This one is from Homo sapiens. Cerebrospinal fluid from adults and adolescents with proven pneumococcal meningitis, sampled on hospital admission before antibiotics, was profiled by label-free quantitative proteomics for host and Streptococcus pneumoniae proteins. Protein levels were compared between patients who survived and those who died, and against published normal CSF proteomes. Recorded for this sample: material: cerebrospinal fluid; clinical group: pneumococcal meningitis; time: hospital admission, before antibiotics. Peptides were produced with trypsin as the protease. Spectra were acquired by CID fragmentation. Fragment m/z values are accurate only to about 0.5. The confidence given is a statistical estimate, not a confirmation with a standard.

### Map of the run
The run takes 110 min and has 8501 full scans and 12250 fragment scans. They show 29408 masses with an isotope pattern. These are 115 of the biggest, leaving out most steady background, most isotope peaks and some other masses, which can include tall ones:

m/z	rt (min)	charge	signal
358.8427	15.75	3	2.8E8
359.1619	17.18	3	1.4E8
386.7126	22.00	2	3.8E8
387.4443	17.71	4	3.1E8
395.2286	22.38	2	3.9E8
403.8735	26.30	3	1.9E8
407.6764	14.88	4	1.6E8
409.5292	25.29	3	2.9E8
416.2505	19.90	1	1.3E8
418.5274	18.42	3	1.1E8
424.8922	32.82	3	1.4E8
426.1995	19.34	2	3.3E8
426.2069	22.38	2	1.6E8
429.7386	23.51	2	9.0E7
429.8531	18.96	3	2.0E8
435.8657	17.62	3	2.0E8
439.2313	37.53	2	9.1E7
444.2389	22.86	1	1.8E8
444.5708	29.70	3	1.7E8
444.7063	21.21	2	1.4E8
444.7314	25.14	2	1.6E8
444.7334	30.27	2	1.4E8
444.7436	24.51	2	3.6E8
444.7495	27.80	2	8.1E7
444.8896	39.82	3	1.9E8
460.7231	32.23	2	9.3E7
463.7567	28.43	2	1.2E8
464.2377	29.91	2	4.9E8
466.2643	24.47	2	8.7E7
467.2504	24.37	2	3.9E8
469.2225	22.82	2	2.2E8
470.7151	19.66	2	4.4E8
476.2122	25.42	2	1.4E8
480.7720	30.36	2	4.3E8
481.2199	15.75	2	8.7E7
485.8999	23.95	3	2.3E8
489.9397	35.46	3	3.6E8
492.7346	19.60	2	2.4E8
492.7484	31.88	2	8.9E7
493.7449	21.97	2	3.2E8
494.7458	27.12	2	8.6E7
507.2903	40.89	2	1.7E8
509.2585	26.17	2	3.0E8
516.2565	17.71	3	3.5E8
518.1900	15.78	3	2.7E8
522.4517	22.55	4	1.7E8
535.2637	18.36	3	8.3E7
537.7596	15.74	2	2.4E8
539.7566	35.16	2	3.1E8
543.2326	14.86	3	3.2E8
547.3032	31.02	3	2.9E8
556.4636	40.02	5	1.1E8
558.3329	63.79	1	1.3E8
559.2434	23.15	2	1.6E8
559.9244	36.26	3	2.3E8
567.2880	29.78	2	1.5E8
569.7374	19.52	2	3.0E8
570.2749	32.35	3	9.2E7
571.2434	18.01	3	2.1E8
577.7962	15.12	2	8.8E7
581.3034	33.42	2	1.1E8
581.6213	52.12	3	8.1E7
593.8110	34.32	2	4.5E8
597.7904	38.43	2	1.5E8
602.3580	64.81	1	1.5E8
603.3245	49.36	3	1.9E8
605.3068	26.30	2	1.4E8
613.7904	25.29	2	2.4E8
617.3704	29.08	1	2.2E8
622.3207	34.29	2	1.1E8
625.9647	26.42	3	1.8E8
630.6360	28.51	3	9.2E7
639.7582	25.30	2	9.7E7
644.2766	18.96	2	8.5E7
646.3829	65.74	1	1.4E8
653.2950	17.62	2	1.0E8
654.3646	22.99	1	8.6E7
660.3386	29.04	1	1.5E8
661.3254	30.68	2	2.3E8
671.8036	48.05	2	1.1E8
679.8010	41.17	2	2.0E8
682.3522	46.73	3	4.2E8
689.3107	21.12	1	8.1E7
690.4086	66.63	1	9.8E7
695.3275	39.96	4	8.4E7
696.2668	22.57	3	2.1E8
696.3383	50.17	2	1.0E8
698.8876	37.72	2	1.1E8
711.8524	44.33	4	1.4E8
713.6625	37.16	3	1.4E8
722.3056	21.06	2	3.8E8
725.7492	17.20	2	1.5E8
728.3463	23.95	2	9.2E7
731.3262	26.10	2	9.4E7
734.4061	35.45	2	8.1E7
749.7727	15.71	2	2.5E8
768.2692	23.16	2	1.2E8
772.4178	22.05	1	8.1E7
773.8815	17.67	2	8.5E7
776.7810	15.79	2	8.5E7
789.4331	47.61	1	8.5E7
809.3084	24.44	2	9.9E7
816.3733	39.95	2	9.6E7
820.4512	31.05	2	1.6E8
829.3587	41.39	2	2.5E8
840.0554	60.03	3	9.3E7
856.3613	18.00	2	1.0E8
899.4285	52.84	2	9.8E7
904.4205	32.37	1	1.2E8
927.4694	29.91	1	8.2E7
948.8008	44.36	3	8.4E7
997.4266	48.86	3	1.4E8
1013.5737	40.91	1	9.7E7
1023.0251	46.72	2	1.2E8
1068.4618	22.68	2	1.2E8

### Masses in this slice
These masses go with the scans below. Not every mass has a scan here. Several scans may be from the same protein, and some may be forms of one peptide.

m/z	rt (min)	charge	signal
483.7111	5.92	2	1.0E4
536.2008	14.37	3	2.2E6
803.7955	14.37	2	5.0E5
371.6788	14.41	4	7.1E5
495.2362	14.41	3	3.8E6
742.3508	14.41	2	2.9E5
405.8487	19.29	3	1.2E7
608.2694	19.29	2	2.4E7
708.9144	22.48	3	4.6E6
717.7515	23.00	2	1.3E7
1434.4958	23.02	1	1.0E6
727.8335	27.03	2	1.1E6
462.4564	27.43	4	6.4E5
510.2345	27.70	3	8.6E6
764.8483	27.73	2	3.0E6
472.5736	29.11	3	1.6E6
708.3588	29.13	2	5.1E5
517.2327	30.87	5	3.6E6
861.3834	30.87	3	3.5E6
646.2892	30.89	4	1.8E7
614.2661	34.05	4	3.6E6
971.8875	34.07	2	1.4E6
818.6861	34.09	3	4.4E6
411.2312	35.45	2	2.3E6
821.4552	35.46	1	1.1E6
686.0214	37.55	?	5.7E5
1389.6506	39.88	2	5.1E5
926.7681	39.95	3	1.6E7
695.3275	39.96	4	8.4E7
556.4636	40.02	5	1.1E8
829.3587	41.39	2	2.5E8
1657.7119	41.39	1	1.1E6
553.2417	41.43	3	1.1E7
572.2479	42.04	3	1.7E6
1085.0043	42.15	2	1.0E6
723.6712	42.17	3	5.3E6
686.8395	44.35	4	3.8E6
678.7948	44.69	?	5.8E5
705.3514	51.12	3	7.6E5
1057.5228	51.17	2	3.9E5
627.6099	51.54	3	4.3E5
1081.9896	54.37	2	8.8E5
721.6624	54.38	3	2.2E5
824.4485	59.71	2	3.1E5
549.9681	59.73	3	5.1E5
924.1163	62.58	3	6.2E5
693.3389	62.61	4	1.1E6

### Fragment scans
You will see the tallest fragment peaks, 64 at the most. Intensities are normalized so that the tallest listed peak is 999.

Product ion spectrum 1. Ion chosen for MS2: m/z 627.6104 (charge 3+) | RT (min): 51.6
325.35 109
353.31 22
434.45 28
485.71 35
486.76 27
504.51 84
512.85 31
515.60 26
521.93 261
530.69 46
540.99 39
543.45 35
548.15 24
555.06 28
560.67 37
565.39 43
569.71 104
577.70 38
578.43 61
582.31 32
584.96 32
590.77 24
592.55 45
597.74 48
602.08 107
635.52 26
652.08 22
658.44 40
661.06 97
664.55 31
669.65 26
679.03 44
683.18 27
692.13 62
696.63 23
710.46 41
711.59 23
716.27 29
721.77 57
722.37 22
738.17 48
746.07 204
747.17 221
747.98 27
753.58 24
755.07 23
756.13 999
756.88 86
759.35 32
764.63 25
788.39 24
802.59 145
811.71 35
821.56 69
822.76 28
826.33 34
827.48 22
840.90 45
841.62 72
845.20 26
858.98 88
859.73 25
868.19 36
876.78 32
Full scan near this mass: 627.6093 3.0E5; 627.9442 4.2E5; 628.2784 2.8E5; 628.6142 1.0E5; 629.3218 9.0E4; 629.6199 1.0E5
Peak annotations: y5 543.45; y6 658.44; y7 821.56; y9(2+) 569.71; y12(2+) 756.13; b9-H2O(2+) 521.93; b11-H2O(2+) 661.06; b13-H2O(2+) 746.07; b14-H2O(2+) 802.59; b15-H2O(2+) 858.98; y12-H2O(2+) or y12-NH3(2+) 747.17
Matches:
- EAGIPEFYDYDVALIK plus a calcium ion in place of two protons (+37.947 Da), site not determined, probable
Protein: Complement factor B (CFB, P00751)

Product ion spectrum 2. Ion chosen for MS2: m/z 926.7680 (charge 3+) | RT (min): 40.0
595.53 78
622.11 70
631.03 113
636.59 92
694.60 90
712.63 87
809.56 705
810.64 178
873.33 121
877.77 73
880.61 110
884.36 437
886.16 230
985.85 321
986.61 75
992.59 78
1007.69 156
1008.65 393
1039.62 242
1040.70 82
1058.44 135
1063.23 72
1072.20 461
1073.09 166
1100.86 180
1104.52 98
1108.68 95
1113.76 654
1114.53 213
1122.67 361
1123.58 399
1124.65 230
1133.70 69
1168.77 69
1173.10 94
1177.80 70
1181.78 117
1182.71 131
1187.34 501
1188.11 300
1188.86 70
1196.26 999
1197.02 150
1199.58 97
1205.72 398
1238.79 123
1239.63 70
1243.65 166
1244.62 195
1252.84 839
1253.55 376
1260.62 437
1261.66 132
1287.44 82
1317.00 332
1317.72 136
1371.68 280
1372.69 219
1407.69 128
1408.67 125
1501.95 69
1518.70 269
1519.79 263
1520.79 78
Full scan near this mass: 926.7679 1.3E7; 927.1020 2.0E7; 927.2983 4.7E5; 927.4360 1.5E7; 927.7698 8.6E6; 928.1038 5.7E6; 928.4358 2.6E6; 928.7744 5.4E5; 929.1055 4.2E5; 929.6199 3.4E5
Peak annotations: y8 1008.65; y9 1123.58; y10 1260.62; y10(2+) 631.03; y11 1407.69; y16(2+) 985.85; y20(2+) 1205.72; b5 595.53; b7 809.56; b9 1039.62; b10 1199.58; b12 1371.68; b13 1518.70; b15(2+) 886.16; b17(2+) 1007.69; b18(2+) 1072.20; b19(2+) 1122.67; b20(2+) 1196.26; b21(2+) 1252.84; b22(2+) 1317.00; b18-H2O(2+) 1063.23; b19-H2O(2+) 1113.76; y10-NH3 or b21-H2O(2+) 1243.65; b7 iso1 810.64; b9 iso1 1040.70; y9 iso1 1124.65; y10 iso1 1261.66; b12 iso1 1372.69; y11 iso1 1408.67; b13 iso1 1519.79
Matches:
- LVRPEVDVMC(+57.02)TAFHDNEETFLKK, secure
Protein: Albumin (ALB, P02768)

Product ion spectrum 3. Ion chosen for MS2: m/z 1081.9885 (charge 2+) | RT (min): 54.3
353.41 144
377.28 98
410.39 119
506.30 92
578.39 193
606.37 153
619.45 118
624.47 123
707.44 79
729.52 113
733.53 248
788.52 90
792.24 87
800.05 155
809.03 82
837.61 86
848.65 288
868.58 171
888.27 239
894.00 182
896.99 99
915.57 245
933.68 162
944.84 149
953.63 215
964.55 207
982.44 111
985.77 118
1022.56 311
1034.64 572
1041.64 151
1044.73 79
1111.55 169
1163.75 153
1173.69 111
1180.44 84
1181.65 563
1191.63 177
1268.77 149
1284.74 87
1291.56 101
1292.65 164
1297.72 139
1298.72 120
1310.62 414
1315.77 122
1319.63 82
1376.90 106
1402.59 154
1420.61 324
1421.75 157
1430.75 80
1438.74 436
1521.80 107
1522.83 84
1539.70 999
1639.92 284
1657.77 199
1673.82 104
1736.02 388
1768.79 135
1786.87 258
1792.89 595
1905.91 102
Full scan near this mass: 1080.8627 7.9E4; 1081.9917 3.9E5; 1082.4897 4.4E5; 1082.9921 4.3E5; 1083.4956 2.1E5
Peak annotations: y3 377.28; y4 506.30; y5 619.45; y6 733.53; y7 848.65; y8 1034.64; y9 1181.65; y10 1310.62; y11 1438.74; y12 1539.70; y14 1736.02; y14(2+) 868.58; y15 1792.89; y15(2+) 896.99; y16 1905.91; y16(2+) 953.63; b6 624.47; b9 982.44; b11 1315.77; b12 1430.75; b14 1657.77; b15 1786.87; b17(2+) 1022.56; y10-H2O 1292.65; y12-H2O 1521.80; b3-H2O 353.41; b4-H2O 410.39; b6-H2O 606.37; b7-H2O 707.44; b9-H2O 964.55; b10-H2O 1111.55; b11-H2O 1297.72; b14-H2O 1639.92; b15-H2O 1768.79; y12-H2O iso1 1522.83
Matches:
- EQLGPVTQEFWDNLEKET, secure
Protein: Apolipoprotein A-I (APOA1, P02647)

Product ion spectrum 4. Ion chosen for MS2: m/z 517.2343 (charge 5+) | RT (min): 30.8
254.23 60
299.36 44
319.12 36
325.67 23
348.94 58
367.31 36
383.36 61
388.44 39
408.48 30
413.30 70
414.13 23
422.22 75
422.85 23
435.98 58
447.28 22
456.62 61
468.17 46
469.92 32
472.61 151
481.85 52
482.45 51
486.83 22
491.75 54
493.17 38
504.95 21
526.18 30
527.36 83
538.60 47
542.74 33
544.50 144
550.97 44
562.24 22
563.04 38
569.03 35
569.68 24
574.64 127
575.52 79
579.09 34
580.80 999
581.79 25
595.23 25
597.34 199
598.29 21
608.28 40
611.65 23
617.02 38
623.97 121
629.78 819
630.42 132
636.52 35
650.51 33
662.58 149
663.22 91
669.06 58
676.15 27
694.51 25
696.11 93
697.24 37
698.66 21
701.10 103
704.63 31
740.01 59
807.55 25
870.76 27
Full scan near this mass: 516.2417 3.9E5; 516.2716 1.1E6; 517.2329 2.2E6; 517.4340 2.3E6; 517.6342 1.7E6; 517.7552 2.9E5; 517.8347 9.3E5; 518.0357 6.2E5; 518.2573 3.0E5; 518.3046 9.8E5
Peak annotations: y3 388.44; y5 636.52; y13(3+) 527.36; y14(3+) 580.80; y15(3+) 629.78; y17(3+) 701.10; b2 254.23; b4 482.45; b5 597.34; b5 iso1 598.29
Matches:
- RPEVDVM(+15.99)C(+57.02)TAFHDNEETFLKK, secure
Protein: Albumin (ALB, P02768)

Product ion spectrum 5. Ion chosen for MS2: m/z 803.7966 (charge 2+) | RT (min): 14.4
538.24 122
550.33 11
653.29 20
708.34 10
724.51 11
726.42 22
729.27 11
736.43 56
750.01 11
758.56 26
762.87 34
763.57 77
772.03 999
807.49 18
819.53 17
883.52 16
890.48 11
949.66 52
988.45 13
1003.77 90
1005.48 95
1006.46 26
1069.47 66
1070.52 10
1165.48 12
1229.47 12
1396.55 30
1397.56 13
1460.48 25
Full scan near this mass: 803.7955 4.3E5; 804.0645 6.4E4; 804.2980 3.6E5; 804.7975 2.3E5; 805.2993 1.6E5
Peak annotations: y4 538.24; y5 653.29; b4 550.33; b6 736.43; b9 1069.47; b10 1229.47; b12 1460.48; b9 iso1 1070.52
Matches:
- RETYGEM(+15.99)ADC(+57.02)C(+57.02)AK, probable
Protein: Albumin (ALB, P02768)

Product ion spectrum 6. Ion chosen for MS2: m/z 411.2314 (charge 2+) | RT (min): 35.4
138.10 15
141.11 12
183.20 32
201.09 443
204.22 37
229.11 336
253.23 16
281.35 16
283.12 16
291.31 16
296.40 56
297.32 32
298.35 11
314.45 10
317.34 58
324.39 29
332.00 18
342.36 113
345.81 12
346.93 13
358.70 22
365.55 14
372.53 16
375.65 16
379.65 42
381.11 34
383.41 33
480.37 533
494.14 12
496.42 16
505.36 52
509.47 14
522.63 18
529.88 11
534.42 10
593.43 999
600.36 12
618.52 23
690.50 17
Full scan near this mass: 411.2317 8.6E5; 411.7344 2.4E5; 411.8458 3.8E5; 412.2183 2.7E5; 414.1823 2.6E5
Peak annotations: y2 204.22; y3 317.34; y4 480.37; y5 593.43; b2 229.11; b3 342.36; b4 505.36; b5 618.52; b3-H2O 324.39; a2 201.09
Matches:
- DLLYIGK, secure
Protein: Complement factor B (CFB, P00751)

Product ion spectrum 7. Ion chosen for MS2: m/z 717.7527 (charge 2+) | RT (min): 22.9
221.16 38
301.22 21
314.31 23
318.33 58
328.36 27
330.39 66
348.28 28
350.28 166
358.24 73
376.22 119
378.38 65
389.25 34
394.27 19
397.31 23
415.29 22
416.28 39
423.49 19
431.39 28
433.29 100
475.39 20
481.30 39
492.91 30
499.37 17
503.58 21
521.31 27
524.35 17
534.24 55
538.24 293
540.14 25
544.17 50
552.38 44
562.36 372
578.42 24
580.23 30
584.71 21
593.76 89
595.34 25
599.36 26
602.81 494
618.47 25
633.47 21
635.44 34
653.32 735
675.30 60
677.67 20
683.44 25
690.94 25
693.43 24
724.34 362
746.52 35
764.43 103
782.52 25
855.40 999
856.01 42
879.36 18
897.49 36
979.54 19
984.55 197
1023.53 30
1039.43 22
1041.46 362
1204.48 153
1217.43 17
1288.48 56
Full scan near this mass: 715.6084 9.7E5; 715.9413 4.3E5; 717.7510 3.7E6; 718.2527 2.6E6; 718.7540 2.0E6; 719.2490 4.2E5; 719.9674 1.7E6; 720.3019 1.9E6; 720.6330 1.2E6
Against scan 5, the neutral mass is about 172.09 Da lighter. Recurring here: that scan's y4 and y5. Moved by the same mass: that scan's b9 to 897.49 (b8 here), b12 to 1288.48 (b11 here).
Peak annotations: y3 378.38; y4 538.24; y5 653.32; y6 724.34; y7 855.40; y8 984.55; y8(2+) 492.91; y9 1041.46; y10 1204.48; y10(2+) 602.81; b3 394.27; b5 580.23; b8 897.49; b10 1217.43; b11 1288.48; y9-H2O 1023.53; y10-H2O(2+) 593.76; b3-H2O 376.22; b4-H2O 433.29; b5-H2O 562.36; b6-H2O 693.43; b7-H2O 764.43; b8-H2O 879.36; b9-H2O 1039.43; a5 552.38
Matches:
- ETYGEMADC(+57.02)C(+57.02)AK, secure
Protein: Albumin (ALB, P02768)

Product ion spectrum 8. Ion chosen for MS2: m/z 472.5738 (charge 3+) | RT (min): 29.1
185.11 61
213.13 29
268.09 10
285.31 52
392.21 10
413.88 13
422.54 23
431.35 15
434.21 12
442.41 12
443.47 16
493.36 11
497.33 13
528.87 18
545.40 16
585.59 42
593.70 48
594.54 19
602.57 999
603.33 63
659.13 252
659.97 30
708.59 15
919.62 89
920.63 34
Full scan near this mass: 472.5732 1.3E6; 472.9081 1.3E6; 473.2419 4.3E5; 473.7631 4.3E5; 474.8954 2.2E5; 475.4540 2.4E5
Peak annotations: y8 919.62; y10(2+) 602.57; y11(2+) 659.13; b2 213.13; a2 185.11; y8 iso1 920.63
Matches:
- VLFHPNYNINGK, secure
Protein: Complement factor B (CFB, P00751)

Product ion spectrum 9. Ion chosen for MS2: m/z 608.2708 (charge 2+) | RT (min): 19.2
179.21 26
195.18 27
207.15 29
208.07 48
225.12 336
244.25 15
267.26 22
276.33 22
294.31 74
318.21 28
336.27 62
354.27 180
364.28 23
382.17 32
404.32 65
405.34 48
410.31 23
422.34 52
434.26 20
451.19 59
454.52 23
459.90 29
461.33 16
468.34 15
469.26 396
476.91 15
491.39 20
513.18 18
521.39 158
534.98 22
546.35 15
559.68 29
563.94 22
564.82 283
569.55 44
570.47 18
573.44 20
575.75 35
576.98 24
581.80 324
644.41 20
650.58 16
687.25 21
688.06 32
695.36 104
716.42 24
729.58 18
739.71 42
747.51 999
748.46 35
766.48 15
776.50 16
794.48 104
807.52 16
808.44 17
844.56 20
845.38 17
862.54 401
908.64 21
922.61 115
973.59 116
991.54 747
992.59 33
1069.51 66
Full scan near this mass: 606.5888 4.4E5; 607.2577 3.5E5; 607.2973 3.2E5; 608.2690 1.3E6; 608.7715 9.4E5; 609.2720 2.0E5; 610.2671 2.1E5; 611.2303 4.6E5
Peak annotations: y2 294.31; y3 422.34; y4 521.39; y6 747.51; y7 862.54; y8 991.54; y9(2+) 564.82; b2 225.12; b3 354.27; b4 469.26; b6 695.36; b7 794.48; b8 922.61; b9 1069.51; y2-H2O 276.33; y3-H2O 404.32; y7-H2O 844.56; y8-H2O 973.59; b2-H2O 207.15; b3-H2O 336.27; b4-H2O 451.19; y6 iso1 748.46; y8 iso1 992.59
Matches:
- SHEDPEVQFK, secure
Protein: Immunoglobulin heavy constant gamma 3 (IGHG3, P01860)

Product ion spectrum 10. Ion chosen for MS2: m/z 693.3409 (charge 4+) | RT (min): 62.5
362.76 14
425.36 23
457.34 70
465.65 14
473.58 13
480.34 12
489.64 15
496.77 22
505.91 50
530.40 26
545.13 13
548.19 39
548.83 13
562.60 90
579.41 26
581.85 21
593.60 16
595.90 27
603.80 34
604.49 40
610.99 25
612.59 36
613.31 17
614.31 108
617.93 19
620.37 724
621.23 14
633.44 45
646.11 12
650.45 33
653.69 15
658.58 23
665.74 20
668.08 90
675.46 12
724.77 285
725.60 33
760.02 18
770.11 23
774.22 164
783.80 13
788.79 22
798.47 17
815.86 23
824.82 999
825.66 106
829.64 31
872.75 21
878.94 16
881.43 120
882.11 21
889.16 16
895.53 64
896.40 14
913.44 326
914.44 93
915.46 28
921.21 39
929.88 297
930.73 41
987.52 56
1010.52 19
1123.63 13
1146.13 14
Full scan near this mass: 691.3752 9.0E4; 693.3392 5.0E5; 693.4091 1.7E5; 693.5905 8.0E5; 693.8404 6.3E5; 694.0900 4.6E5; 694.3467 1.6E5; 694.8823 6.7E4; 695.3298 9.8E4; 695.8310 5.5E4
Peak annotations: y11(2+) 668.08; y12(2+) 724.77; y13(2+) 774.22; y14(2+) 824.82; y15(2+) 881.43; y16(2+) 929.88; y16(3+) 620.37; b9 913.44; b9(2+) 457.34; b10(2+) 505.91; b11(2+) 562.60; b9 iso1 914.44
Matches:
- DGLHNM(+15.99)GGDPITVIDEIRDLLYIGK, secure
Protein: Complement factor B (CFB, P00751)

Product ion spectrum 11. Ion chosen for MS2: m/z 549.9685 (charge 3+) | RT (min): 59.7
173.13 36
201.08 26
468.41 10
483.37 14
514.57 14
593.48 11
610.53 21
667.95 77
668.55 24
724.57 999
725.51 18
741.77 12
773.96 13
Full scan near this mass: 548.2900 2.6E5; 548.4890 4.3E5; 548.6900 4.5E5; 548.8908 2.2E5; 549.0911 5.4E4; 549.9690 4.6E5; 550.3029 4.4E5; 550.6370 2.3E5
Peak annotations: y10(2+) 610.53; y11(2+) 667.95; y12(2+) 724.57; b2 201.08; a2 173.13
Matches:
- TVIDEIRDLLYIGK, probable
Protein: Complement factor B (CFB, P00751)

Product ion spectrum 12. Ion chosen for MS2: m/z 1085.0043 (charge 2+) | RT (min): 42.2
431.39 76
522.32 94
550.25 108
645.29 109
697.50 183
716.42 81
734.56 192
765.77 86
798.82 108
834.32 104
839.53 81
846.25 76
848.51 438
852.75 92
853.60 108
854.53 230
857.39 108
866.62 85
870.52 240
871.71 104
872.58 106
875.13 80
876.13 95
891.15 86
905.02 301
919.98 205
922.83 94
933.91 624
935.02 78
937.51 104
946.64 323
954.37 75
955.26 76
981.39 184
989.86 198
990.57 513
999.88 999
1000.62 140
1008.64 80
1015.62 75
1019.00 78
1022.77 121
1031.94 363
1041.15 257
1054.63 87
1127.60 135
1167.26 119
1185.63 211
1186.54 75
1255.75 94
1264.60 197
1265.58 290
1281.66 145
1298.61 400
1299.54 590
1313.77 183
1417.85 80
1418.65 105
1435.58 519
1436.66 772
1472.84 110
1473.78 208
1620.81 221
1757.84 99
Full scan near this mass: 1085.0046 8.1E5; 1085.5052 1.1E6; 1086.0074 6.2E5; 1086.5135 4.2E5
Peak annotations: y7 734.56; y12 1255.75; y14 1472.84; y17(2+) 922.83; y19(2+) 999.88; b7 697.50; b8 857.39; b12 1185.63; b13 1298.61; b14 1435.58; b18(2+) 933.91; y7-H2O 716.42; y8-H2O 853.60; b8-H2O 839.53; b10-NH3 954.37; b11-H2O 1054.63; b13-NH3 1281.66; b14-H2O 1417.85; b14-NH3 1418.65; b17-H2O(2+) 875.13; a6 522.32; b6 or y5 550.25; b12 iso1 1186.54
Matches:
- GNPGSHFC(+57.02)GGTLIHPSFVLTA, secure
Protein: Myeloblastin (PRTN3, P24158)

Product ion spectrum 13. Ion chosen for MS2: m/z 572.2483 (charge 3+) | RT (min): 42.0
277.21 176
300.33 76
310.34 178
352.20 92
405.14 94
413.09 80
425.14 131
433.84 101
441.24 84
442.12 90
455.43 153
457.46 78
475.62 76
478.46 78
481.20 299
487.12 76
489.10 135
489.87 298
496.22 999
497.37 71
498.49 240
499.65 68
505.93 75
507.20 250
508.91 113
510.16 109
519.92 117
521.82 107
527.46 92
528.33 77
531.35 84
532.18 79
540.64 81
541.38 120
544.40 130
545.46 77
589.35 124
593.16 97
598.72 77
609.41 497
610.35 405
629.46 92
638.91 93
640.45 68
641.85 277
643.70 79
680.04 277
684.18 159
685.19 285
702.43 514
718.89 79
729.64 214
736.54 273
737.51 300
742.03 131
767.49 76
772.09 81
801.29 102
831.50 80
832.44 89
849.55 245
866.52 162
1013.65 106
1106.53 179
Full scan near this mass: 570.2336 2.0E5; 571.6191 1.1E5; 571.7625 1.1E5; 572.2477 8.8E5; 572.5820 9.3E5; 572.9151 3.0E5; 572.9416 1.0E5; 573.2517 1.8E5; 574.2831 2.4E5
Peak annotations: y2 310.34; y4 496.22; y5 609.41; y6 737.51; y7 866.52; y7(2+) 433.84; y8 1013.65; y8(2+) 507.20; b2 300.33; b4 589.35; b5 702.43; b6 849.55; b7(2+) 489.87; b8 1106.53; b10(2+) 638.91; y4-H2O 478.46; y4 iso1 497.37
Matches:
- (+57.02)-QNC(+57.02)ELFEQLGEYK, favoured
Protein: Albumin (ALB, P02768), if the peptide is right

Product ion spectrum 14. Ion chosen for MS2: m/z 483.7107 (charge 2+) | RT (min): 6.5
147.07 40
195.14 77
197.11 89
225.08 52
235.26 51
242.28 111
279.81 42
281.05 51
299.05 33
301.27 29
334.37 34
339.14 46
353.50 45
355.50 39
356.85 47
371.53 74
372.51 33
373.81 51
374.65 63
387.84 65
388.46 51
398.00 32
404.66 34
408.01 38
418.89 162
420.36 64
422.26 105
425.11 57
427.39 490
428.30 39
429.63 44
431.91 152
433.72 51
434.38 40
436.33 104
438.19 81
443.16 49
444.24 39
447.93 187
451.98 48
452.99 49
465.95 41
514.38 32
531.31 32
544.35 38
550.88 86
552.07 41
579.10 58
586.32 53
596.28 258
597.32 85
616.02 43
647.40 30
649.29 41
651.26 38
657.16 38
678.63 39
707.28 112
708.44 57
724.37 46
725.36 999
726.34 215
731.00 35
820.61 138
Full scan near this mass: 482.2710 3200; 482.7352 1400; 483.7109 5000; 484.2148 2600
Peak annotations: y3 436.33; y4 596.28; y5 725.36; y6(2+) 427.39; b2 242.28; b4 531.31; y5-H2O 707.28; b4-NH3 514.38; y4 iso1 597.32; y5-H2O iso1 708.44; y5 iso1 726.34
Matches:
- LKEC(+57.02)C(+57.02)EK, secure
Protein: Albumin (ALB, P02768) (or a close relative)

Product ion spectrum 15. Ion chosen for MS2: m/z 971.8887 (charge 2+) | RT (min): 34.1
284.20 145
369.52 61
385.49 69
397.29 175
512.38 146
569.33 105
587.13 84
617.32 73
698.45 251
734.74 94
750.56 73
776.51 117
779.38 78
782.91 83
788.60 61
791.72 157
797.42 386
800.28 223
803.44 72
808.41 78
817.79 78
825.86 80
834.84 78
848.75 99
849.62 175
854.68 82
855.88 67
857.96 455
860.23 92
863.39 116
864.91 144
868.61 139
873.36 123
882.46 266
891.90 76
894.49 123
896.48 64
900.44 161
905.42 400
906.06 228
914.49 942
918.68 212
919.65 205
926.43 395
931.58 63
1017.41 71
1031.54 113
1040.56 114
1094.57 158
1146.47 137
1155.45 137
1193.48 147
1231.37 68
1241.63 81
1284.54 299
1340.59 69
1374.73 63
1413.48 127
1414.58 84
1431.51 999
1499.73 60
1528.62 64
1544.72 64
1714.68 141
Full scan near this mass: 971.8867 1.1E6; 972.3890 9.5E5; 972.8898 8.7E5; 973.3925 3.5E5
Peak annotations: y5 512.38; y9 1017.41; y10 1146.47; y12 1374.73; b5 569.33; b6 698.45; b7 797.42; b8 926.43; b9 1040.56; b10 1155.45; b11 1284.54; b12 1431.51; b13 1528.62; b15 1714.68; b15(2+) 857.96; b16(2+) 914.49; y4-H2O 397.29; b7-H2O 779.38; b12-H2O 1413.48; b16-H2O(2+) 905.42
Matches:
- SHC(+57.02)IAEVENDEM(+15.99)PADLP, secure
Protein: Albumin (ALB, P02768)

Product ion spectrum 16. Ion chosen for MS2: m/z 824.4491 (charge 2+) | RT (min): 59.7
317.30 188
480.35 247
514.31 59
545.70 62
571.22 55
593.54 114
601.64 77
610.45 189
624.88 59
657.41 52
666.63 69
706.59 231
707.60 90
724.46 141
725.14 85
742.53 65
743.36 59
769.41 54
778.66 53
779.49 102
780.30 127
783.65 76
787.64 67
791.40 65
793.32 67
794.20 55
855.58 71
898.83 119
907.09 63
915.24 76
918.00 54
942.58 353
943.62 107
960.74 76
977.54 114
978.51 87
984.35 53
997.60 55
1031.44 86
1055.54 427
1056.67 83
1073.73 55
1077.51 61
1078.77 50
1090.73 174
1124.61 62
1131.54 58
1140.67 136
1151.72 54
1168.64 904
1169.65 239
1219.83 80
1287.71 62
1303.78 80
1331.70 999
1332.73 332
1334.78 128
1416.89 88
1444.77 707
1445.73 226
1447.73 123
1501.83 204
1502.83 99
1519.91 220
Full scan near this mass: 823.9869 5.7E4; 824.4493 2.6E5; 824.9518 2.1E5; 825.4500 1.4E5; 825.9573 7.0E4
Against scan 6, this peptide measures about 826.44 Da heavier. The peaks in common include that scan's y3, y4 and y5. Moved by the same mass: that scan's b2 to 1055.54 (b9 here), b3 to 1168.64 (b10 here), b4 to 1331.70 (b11 here), b5 to 1444.77 (b12 here).
Peak annotations: y3 317.30; y4 480.35; y5 593.54; y6 706.59; y8 977.54; y9 1090.73; y10 1219.83; y10(2+) 610.45; y11 1334.78; y12 1447.73; y12(2+) 724.46; b8 942.58; b9 1055.54; b10 1168.64; b11 1331.70; b12 1444.77; b13 1501.83; y9-NH3 1073.73; b10-NH3 1151.72; a10 1140.67; a11 1303.78; a12 1416.89; y6 iso1 707.60; b8 iso1 943.62; y8 iso1 978.51; b9 iso1 1056.67; b10 iso1 1169.65; b11 iso1 1332.73; b12 iso1 1445.73; b13 iso1 1502.83
Matches:
- TVIDEIRDLLYIGK, secure
Protein: Complement factor B (CFB, P00751)

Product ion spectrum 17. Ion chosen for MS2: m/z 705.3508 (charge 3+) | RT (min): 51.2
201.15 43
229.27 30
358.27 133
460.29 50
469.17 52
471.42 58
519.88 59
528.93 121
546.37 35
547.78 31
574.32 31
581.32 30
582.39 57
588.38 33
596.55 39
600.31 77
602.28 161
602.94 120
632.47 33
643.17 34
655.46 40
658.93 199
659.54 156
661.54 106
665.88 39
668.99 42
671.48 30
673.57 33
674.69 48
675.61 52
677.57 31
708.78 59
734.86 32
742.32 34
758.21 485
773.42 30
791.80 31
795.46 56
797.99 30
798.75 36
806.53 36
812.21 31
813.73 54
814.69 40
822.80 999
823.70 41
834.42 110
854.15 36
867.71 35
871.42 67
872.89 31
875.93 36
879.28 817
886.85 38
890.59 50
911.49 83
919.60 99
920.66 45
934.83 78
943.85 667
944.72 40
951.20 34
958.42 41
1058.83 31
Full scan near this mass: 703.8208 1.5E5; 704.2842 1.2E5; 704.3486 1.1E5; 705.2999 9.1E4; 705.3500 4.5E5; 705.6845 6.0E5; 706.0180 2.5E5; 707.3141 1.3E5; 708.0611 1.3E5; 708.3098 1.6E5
Relative to scan 8, this peptide measures about 698.33 Da heavier. Shared peaks include scan 8's y8, y10(2+) and y11(2+). Moved by the same mass: scan 8's b2 to 911.49 (b8 here).
Peak annotations: y8 919.60; y9(2+) 528.93; y10(2+) 602.28; y11(2+) 658.93; y13(2+) 758.21; y14(2+) 822.80; y15(2+) 879.28; y16(2+) 943.85; b2 229.27; b3 358.27; b4 471.42; b5 600.31; b8 911.49; b9 1058.83; b5-H2O 582.39; a2 201.15; y8 iso1 920.66
Matches:
- DLEIEVVLFHPNYNINGK, secure
Protein: Complement factor B (CFB, P00751)

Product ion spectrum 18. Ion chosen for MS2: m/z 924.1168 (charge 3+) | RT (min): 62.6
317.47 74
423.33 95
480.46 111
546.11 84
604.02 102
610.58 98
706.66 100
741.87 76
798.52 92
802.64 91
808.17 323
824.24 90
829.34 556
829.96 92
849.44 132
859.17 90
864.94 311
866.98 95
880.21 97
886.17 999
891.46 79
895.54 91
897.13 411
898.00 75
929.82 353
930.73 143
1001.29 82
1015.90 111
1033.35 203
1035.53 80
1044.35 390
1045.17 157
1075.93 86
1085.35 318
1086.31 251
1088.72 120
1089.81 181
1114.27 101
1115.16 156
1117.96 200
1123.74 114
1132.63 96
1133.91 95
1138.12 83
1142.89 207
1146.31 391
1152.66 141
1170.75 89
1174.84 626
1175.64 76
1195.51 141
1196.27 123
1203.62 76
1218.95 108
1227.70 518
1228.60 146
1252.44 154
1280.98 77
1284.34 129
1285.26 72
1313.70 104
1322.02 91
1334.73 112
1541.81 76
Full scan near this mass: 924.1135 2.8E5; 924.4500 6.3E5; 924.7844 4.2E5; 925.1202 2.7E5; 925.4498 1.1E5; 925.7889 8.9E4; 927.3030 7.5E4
Against scan 16, the neutral mass is about 1122.44 Da heavier. The peaks in common include scan 16's y3, y4, y6, y10(2+) and y11.
Peak annotations: y3 317.47; y4 480.46; y6 706.66; y9(2+) 546.11; y10(2+) 610.58; y11 1334.73; y16(2+) 929.82; y18(2+) 1015.90; y19(2+) 1044.35; y20(2+) 1117.96; y21(2+) 1174.84; y22(3+) 829.34; y23(3+) 866.98; y24(3+) 886.17; b4 423.33; b8 798.52; b17(2+) 897.13; b19(2+) 1033.35; b20(2+) 1089.81; b21(2+) 1146.31; b22(2+) 1227.70; b23(2+) 1284.34; b12-H2O(2+) 604.02
Matches:
- DGLHNM(+15.99)GGDPITVIDEIRDLLYIGK, secure
Protein: Complement factor B (CFB, P00751)

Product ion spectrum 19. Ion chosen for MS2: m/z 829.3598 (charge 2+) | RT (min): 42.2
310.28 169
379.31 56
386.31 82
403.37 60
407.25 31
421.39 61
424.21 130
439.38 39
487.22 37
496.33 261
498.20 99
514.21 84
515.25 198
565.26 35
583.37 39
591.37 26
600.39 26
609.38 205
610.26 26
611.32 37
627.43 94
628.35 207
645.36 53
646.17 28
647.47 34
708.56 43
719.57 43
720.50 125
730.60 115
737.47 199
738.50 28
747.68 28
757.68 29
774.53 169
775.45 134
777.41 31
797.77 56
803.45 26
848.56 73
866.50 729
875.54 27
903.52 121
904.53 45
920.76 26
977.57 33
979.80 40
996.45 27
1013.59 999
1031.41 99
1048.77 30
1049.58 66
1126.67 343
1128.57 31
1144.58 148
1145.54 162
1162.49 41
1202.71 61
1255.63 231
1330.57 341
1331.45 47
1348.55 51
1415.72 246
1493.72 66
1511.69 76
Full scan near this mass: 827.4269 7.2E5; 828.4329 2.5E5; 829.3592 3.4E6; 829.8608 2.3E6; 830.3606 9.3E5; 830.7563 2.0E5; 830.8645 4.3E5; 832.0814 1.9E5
Peak annotations: y2 310.28; y3 439.38; y4 496.33; y5 609.38; y6 737.47; y7 866.50; y8 1013.59; y9 1126.67; y10 1255.63; y11 1415.72; y11(2+) 708.56; b5 645.36; b8 1049.58; b9 1162.49; b11 1348.55; b12 1511.69; y5-H2O 591.37; y6-H2O 719.57; y6-NH3 720.50; y7-H2O 848.56; y8-NH3 996.45; b3-NH3 386.31; b4-H2O 514.21; b4-NH3 515.25; b5-H2O 627.43; b5-NH3 628.35; b6-H2O 774.53; b7-H2O 903.52; b8-H2O 1031.41; b9-H2O 1144.58; b9-NH3 1145.54; b10-NH3 1202.71; b11-H2O 1330.57; b12-H2O 1493.72; y5 iso1 610.26; b5 iso1 646.17; y6 iso1 738.50; b11-H2O iso1 1331.45
Matches:
- QNC(+57.02)ELFEQLGEYK, secure
Protein: Albumin (ALB, P02768)

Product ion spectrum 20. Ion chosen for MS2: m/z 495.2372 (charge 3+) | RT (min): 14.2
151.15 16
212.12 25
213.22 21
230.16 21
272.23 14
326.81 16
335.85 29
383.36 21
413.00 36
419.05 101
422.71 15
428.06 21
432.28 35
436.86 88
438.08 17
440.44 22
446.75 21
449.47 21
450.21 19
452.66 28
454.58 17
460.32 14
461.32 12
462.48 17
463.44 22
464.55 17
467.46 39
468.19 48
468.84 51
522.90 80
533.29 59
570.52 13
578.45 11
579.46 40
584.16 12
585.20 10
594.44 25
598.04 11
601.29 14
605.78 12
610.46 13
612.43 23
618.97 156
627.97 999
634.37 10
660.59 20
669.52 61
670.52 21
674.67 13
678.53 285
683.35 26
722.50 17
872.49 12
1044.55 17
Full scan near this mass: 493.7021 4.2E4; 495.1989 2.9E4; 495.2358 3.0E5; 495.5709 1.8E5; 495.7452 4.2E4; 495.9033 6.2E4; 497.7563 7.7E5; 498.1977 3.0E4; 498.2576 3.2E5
Peak annotations: y3 432.28; y4 533.29; y5(2+) 335.85; y7 872.49; y7(2+) 436.86; y9 1044.55; y9(2+) 522.90; y10(2+) 579.46; y11(2+) 627.97; y11(3+) 419.05; y12(2+) 678.53; y12(3+) 452.66; b2 230.16; b4 440.44; b6 612.43; y11-H2O(2+) 618.97; y12-H2O(2+) 669.52; b2-H2O 212.12; b6-H2O 594.44; b9-H2O(2+) 467.46
Matches:
- KTPLGDTTHTC(+57.02)PR, secure
Protein: Immunoglobulin heavy constant gamma 3 (IGHG3, P01860)

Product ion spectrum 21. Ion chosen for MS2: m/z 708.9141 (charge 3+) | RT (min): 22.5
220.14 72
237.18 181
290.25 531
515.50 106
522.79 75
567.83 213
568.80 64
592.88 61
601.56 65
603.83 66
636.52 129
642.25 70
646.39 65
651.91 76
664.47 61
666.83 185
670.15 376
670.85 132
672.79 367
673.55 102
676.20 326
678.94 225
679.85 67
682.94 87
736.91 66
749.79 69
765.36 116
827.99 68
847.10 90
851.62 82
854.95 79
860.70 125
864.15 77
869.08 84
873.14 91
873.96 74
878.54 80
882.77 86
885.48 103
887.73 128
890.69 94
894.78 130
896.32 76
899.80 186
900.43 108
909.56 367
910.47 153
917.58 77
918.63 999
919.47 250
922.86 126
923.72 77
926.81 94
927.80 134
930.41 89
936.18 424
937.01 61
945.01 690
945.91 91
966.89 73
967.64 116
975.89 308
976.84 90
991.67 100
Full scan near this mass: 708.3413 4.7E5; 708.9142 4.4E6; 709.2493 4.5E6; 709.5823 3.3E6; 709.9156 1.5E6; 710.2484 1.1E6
Peak annotations: none
Matches: not identified

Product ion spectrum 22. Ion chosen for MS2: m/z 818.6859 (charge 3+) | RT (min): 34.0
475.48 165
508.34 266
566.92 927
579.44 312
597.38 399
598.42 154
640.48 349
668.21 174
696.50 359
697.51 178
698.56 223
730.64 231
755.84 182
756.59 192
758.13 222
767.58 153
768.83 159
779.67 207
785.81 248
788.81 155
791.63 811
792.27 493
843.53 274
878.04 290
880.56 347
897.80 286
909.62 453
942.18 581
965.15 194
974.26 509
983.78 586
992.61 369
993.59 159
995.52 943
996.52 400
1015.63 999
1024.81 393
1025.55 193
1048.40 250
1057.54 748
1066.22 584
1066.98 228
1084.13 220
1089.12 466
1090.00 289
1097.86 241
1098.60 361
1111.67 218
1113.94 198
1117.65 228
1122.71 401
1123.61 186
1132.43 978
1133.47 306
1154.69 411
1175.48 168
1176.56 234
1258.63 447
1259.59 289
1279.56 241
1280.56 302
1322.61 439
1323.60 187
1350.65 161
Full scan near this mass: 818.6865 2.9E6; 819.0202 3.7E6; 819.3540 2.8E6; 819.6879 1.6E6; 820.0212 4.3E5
Peak annotations: y4 508.34; y7 880.56; y8 995.52; y9 1132.43; y9(2+) 566.92; y10 1279.56; y10(2+) 640.48; y11 1350.65; b5 597.38; b6 696.50; b7 843.53; b10 1175.48; b11 1322.61; b12(2+) 730.64; b15(2+) 909.62; b16(2+) 974.26; b17(2+) 1024.81; b19(2+) 1154.69; b16-H2O(2+) 965.15; b10-H2O(2+) or b5-H2O 579.44; b5 iso1 598.42; b6 iso1 697.51; y8 iso1 996.52; y9 iso1 1133.47; b11 iso1 1323.60
Matches:
- RPEVDVM(+15.99)C(+57.02)TAFHDNEETFLK, secure
Protein: Albumin (ALB, P02768)

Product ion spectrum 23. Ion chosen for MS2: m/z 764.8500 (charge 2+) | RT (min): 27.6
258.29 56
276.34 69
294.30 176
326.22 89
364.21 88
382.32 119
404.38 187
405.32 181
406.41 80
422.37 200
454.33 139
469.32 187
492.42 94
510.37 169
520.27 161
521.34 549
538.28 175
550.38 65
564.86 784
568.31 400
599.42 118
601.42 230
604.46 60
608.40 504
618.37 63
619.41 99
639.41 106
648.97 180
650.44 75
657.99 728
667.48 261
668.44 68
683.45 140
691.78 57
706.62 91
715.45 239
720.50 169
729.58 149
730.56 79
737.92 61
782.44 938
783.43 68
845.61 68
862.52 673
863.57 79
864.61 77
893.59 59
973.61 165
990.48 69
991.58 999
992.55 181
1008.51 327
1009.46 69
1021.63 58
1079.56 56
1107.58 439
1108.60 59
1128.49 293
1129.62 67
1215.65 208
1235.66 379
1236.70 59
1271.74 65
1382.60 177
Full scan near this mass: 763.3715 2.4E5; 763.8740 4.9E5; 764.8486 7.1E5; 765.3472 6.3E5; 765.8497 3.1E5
Relative to scan 9, this peptide measures about 313.16 Da heavier. The peaks in common include scan 9's y2, y3, y4, y7, y8 and y9(2+). Shifted by that mass: scan 9's b2 to 538.28 (b5 here), b3 to 667.48 (b6 here), b4 to 782.44 (b7 here), b6 to 1008.51 (b9 here), b7 to 1107.58 (b10 here).
Peak annotations: y2 294.30; y3 422.37; y4 521.34; y5 650.44; y7 862.52; y8 991.58; y9 1128.49; y9(2+) 564.86; y10 1215.65; y10(2+) 608.40; y11(2+) 657.99; y12(2+) 715.45; b5 538.28; b6 667.48; b7 782.44; b9 1008.51; b10 1107.58; b11 1235.66; b11(2+) 618.37; b12 1382.60; y2-H2O 276.34; y3-H2O 404.38; y7-NH3 845.61; y8-H2O 973.61; y10-H2O(2+) 599.42; y11-H2O(2+) 648.97; y12-H2O(2+) 706.62; b5-H2O 520.27; b9-H2O 990.48; a5 510.37; a6 639.41; a10 1079.56; b6 iso1 668.44; b7 iso1 783.43; y7 iso1 863.57; y8 iso1 992.55; b9 iso1 1009.46; b10 iso1 1108.60; y9 iso1 1129.62; b11 iso1 1236.70
Matches:
- VDVSHEDPEVQFK, secure
Protein: Immunoglobulin heavy constant gamma 3 (IGHG3, P01860)

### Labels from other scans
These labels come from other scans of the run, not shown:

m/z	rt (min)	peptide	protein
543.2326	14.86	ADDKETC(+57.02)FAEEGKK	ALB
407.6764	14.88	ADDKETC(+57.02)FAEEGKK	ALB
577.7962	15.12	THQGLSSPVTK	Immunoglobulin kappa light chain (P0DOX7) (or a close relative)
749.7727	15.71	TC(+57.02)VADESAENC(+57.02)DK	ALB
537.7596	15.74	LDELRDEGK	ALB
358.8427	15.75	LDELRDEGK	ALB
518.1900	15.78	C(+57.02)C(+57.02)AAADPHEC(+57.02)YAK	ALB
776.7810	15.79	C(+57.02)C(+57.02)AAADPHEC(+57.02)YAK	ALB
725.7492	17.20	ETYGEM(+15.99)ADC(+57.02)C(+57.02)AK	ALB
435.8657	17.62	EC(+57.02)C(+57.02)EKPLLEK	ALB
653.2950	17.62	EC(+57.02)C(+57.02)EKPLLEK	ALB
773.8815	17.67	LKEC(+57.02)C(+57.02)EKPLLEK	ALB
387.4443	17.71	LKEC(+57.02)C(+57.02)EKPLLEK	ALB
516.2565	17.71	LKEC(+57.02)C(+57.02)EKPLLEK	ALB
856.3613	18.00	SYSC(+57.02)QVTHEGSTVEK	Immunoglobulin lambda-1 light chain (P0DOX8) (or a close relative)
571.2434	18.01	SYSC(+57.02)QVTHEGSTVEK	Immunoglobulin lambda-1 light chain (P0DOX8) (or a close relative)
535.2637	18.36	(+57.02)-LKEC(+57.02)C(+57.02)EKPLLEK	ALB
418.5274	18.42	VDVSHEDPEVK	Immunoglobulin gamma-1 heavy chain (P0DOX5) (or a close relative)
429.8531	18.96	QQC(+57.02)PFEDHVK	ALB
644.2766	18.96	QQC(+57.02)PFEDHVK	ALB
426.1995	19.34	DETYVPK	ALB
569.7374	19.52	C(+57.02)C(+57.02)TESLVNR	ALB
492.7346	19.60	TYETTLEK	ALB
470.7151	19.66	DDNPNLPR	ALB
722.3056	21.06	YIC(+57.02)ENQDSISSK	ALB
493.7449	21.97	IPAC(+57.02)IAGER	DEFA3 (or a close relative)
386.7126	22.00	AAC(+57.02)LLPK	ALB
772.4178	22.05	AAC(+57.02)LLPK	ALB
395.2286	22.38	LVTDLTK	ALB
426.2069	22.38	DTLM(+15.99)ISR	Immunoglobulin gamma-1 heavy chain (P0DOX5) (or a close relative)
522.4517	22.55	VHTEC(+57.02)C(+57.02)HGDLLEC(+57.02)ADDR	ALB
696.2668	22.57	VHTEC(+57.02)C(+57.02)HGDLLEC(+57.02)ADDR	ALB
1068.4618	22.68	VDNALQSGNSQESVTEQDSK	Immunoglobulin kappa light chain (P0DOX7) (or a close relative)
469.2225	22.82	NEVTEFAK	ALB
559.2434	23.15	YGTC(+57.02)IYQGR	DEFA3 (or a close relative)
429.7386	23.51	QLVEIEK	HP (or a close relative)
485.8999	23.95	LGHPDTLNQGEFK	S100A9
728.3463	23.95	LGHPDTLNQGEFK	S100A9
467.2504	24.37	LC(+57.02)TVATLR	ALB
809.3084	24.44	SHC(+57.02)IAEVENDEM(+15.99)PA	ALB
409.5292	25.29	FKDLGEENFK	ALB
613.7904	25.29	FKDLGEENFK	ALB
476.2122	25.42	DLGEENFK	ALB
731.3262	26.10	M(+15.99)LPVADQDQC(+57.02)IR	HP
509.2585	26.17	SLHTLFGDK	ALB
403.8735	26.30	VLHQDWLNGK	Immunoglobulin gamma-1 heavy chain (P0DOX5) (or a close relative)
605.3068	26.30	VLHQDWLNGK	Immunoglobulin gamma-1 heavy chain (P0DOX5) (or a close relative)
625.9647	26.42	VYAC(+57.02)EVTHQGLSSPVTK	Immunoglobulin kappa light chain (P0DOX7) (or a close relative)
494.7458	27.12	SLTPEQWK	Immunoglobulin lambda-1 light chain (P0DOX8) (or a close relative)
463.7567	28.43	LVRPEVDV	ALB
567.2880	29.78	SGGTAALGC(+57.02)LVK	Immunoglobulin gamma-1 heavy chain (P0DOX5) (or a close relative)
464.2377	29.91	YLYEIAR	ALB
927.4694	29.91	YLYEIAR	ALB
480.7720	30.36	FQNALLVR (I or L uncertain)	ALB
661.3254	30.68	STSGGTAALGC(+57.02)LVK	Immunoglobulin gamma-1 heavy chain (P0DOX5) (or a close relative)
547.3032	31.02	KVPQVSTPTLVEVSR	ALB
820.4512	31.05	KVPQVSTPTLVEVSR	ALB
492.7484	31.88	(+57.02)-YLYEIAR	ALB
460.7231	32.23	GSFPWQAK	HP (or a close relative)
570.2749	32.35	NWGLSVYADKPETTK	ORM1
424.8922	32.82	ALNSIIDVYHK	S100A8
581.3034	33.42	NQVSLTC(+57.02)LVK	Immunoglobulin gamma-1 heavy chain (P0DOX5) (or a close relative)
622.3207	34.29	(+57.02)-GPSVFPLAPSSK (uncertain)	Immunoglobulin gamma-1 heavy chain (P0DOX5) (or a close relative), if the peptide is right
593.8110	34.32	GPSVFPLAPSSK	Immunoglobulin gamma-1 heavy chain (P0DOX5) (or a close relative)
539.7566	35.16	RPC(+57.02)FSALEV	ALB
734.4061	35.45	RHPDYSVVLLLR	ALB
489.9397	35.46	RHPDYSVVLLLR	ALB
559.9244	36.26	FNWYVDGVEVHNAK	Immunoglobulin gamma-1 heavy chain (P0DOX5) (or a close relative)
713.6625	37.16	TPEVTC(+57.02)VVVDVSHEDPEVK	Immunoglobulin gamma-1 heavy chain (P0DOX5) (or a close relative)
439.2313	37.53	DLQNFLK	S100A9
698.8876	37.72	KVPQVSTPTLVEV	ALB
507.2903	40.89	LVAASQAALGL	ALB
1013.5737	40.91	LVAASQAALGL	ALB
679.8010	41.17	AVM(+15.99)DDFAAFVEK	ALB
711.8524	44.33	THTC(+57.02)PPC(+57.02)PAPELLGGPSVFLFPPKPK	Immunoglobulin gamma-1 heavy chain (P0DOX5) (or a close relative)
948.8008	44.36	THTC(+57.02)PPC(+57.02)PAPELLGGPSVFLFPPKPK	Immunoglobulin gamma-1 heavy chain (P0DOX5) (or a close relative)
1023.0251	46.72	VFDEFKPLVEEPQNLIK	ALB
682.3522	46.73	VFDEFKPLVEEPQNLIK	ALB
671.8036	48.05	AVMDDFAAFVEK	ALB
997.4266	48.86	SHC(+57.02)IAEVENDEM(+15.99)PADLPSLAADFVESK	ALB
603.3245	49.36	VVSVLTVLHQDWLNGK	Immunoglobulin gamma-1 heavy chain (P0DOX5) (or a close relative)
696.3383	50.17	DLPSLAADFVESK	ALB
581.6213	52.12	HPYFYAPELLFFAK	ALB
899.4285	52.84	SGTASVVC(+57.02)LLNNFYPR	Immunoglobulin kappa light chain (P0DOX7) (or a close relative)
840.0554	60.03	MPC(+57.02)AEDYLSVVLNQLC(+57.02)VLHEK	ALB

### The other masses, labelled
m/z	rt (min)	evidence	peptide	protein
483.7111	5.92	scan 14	LKEC(+57.02)C(+57.02)EK	ALB (or a close relative)
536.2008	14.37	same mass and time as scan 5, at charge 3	RETYGEM(+15.99)ADC(+57.02)C(+57.02)AK	ALB
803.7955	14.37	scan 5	RETYGEM(+15.99)ADC(+57.02)C(+57.02)AK	ALB
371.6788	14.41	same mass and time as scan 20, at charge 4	KTPLGDTTHTC(+57.02)PR	IGHG3
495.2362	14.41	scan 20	KTPLGDTTHTC(+57.02)PR	IGHG3
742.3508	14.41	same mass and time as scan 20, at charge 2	KTPLGDTTHTC(+57.02)PR	IGHG3
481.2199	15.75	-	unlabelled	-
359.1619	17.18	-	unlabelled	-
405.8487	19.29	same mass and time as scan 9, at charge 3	SHEDPEVQFK	IGHG3
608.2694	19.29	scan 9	SHEDPEVQFK	IGHG3
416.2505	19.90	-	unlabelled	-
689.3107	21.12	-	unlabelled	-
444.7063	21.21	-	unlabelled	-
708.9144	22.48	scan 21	unlabelled	-
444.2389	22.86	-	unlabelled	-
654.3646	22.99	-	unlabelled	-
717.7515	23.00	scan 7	ETYGEMADC(+57.02)C(+57.02)AK	ALB
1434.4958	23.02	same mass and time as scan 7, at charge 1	ETYGEMADC(+57.02)C(+57.02)AK	ALB
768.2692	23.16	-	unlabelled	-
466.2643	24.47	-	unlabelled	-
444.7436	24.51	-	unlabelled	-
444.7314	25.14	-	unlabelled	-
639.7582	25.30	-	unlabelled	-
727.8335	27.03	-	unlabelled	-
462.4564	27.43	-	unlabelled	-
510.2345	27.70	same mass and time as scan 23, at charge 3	VDVSHEDPEVQFK	IGHG3
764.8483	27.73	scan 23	VDVSHEDPEVQFK	IGHG3
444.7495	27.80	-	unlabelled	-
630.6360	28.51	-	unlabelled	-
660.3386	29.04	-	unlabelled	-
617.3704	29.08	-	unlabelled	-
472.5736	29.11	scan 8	VLFHPNYNINGK	CFB
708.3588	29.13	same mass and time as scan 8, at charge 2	VLFHPNYNINGK	CFB
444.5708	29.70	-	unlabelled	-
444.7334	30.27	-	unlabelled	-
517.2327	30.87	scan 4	RPEVDVM(+15.99)C(+57.02)TAFHDNEETFLKK	ALB
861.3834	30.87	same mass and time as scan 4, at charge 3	RPEVDVM(+15.99)C(+57.02)TAFHDNEETFLKK	ALB
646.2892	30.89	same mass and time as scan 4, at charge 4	RPEVDVM(+15.99)C(+57.02)TAFHDNEETFLKK	ALB
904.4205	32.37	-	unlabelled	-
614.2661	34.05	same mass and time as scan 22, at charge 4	RPEVDVM(+15.99)C(+57.02)TAFHDNEETFLK	ALB
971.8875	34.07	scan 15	SHC(+57.02)IAEVENDEM(+15.99)PADLP	ALB
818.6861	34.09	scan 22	RPEVDVM(+15.99)C(+57.02)TAFHDNEETFLK	ALB
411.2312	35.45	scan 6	DLLYIGK	CFB
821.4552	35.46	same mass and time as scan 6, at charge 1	DLLYIGK	CFB
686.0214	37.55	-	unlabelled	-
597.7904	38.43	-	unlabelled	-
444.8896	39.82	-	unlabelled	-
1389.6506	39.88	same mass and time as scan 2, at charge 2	LVRPEVDVMC(+57.02)TAFHDNEETFLKK	ALB
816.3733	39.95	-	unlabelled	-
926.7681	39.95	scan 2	LVRPEVDVMC(+57.02)TAFHDNEETFLKK	ALB
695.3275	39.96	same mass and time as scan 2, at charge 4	LVRPEVDVMC(+57.02)TAFHDNEETFLKK	ALB
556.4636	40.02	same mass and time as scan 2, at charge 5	LVRPEVDVMC(+57.02)TAFHDNEETFLKK	ALB
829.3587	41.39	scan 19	QNC(+57.02)ELFEQLGEYK	ALB
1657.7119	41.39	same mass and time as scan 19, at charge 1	QNC(+57.02)ELFEQLGEYK	ALB
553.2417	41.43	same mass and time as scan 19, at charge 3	QNC(+57.02)ELFEQLGEYK	ALB
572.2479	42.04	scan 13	(+57.02)-QNC(+57.02)ELFEQLGEYK (uncertain)	ALB, if the peptide is right
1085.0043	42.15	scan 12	GNPGSHFC(+57.02)GGTLIHPSFVLTA	PRTN3
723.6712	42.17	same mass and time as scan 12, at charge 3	GNPGSHFC(+57.02)GGTLIHPSFVLTA	PRTN3
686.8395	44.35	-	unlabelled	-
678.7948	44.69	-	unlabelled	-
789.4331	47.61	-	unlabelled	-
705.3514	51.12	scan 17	DLEIEVVLFHPNYNINGK	CFB
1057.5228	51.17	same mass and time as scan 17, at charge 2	DLEIEVVLFHPNYNINGK	CFB
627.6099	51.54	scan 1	EAGIPEFYDYDVALIK with a calcium ion in place of two protons (+37.947 Da) (unlocalised)	CFB
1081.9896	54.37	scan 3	EQLGPVTQEFWDNLEKET	APOA1
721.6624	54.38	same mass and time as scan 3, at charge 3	EQLGPVTQEFWDNLEKET	APOA1
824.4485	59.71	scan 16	TVIDEIRDLLYIGK	CFB
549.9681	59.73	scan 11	TVIDEIRDLLYIGK	CFB
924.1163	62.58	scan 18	DGLHNM(+15.99)GGDPITVIDEIRDLLYIGK	CFB
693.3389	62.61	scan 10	DGLHNM(+15.99)GGDPITVIDEIRDLLYIGK	CFB
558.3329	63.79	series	probably an ethoxylated polymer, in a series 44.026 Da apart in neutral mass	-
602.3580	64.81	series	probably an ethoxylated polymer, in a series 44.026 Da apart in neutral mass	-
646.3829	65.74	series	probably an ethoxylated polymer, in a series 44.026 Da apart in neutral mass	-
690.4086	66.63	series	probably an ethoxylated polymer, in a series 44.026 Da apart in neutral mass	-

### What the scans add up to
- Scans 1, 6, 8, 10, 11, 16, 17 and 18: 6 peptides of Complement factor B (CFB, P00751). These scans cover residues 389-413, 547-564 and 566-581 of its 764 residues.
- Scans 2, 4, 5, 7, 14, 15, 19 and 22: 8 peptides of Albumin (ALB, P02768). These scans cover residues 105-117, 139-161, 299-305, 311-327 and 414-426 of its 609 residues. 1 of the peptides could also come from a close relative. Scan 13 may belong here too.
- Scans 9, 20 and 23: 3 peptides of Immunoglobulin heavy constant gamma 3 (IGHG3, P01860). These scans cover residues 101-113 and 194-206 of its 446 residues.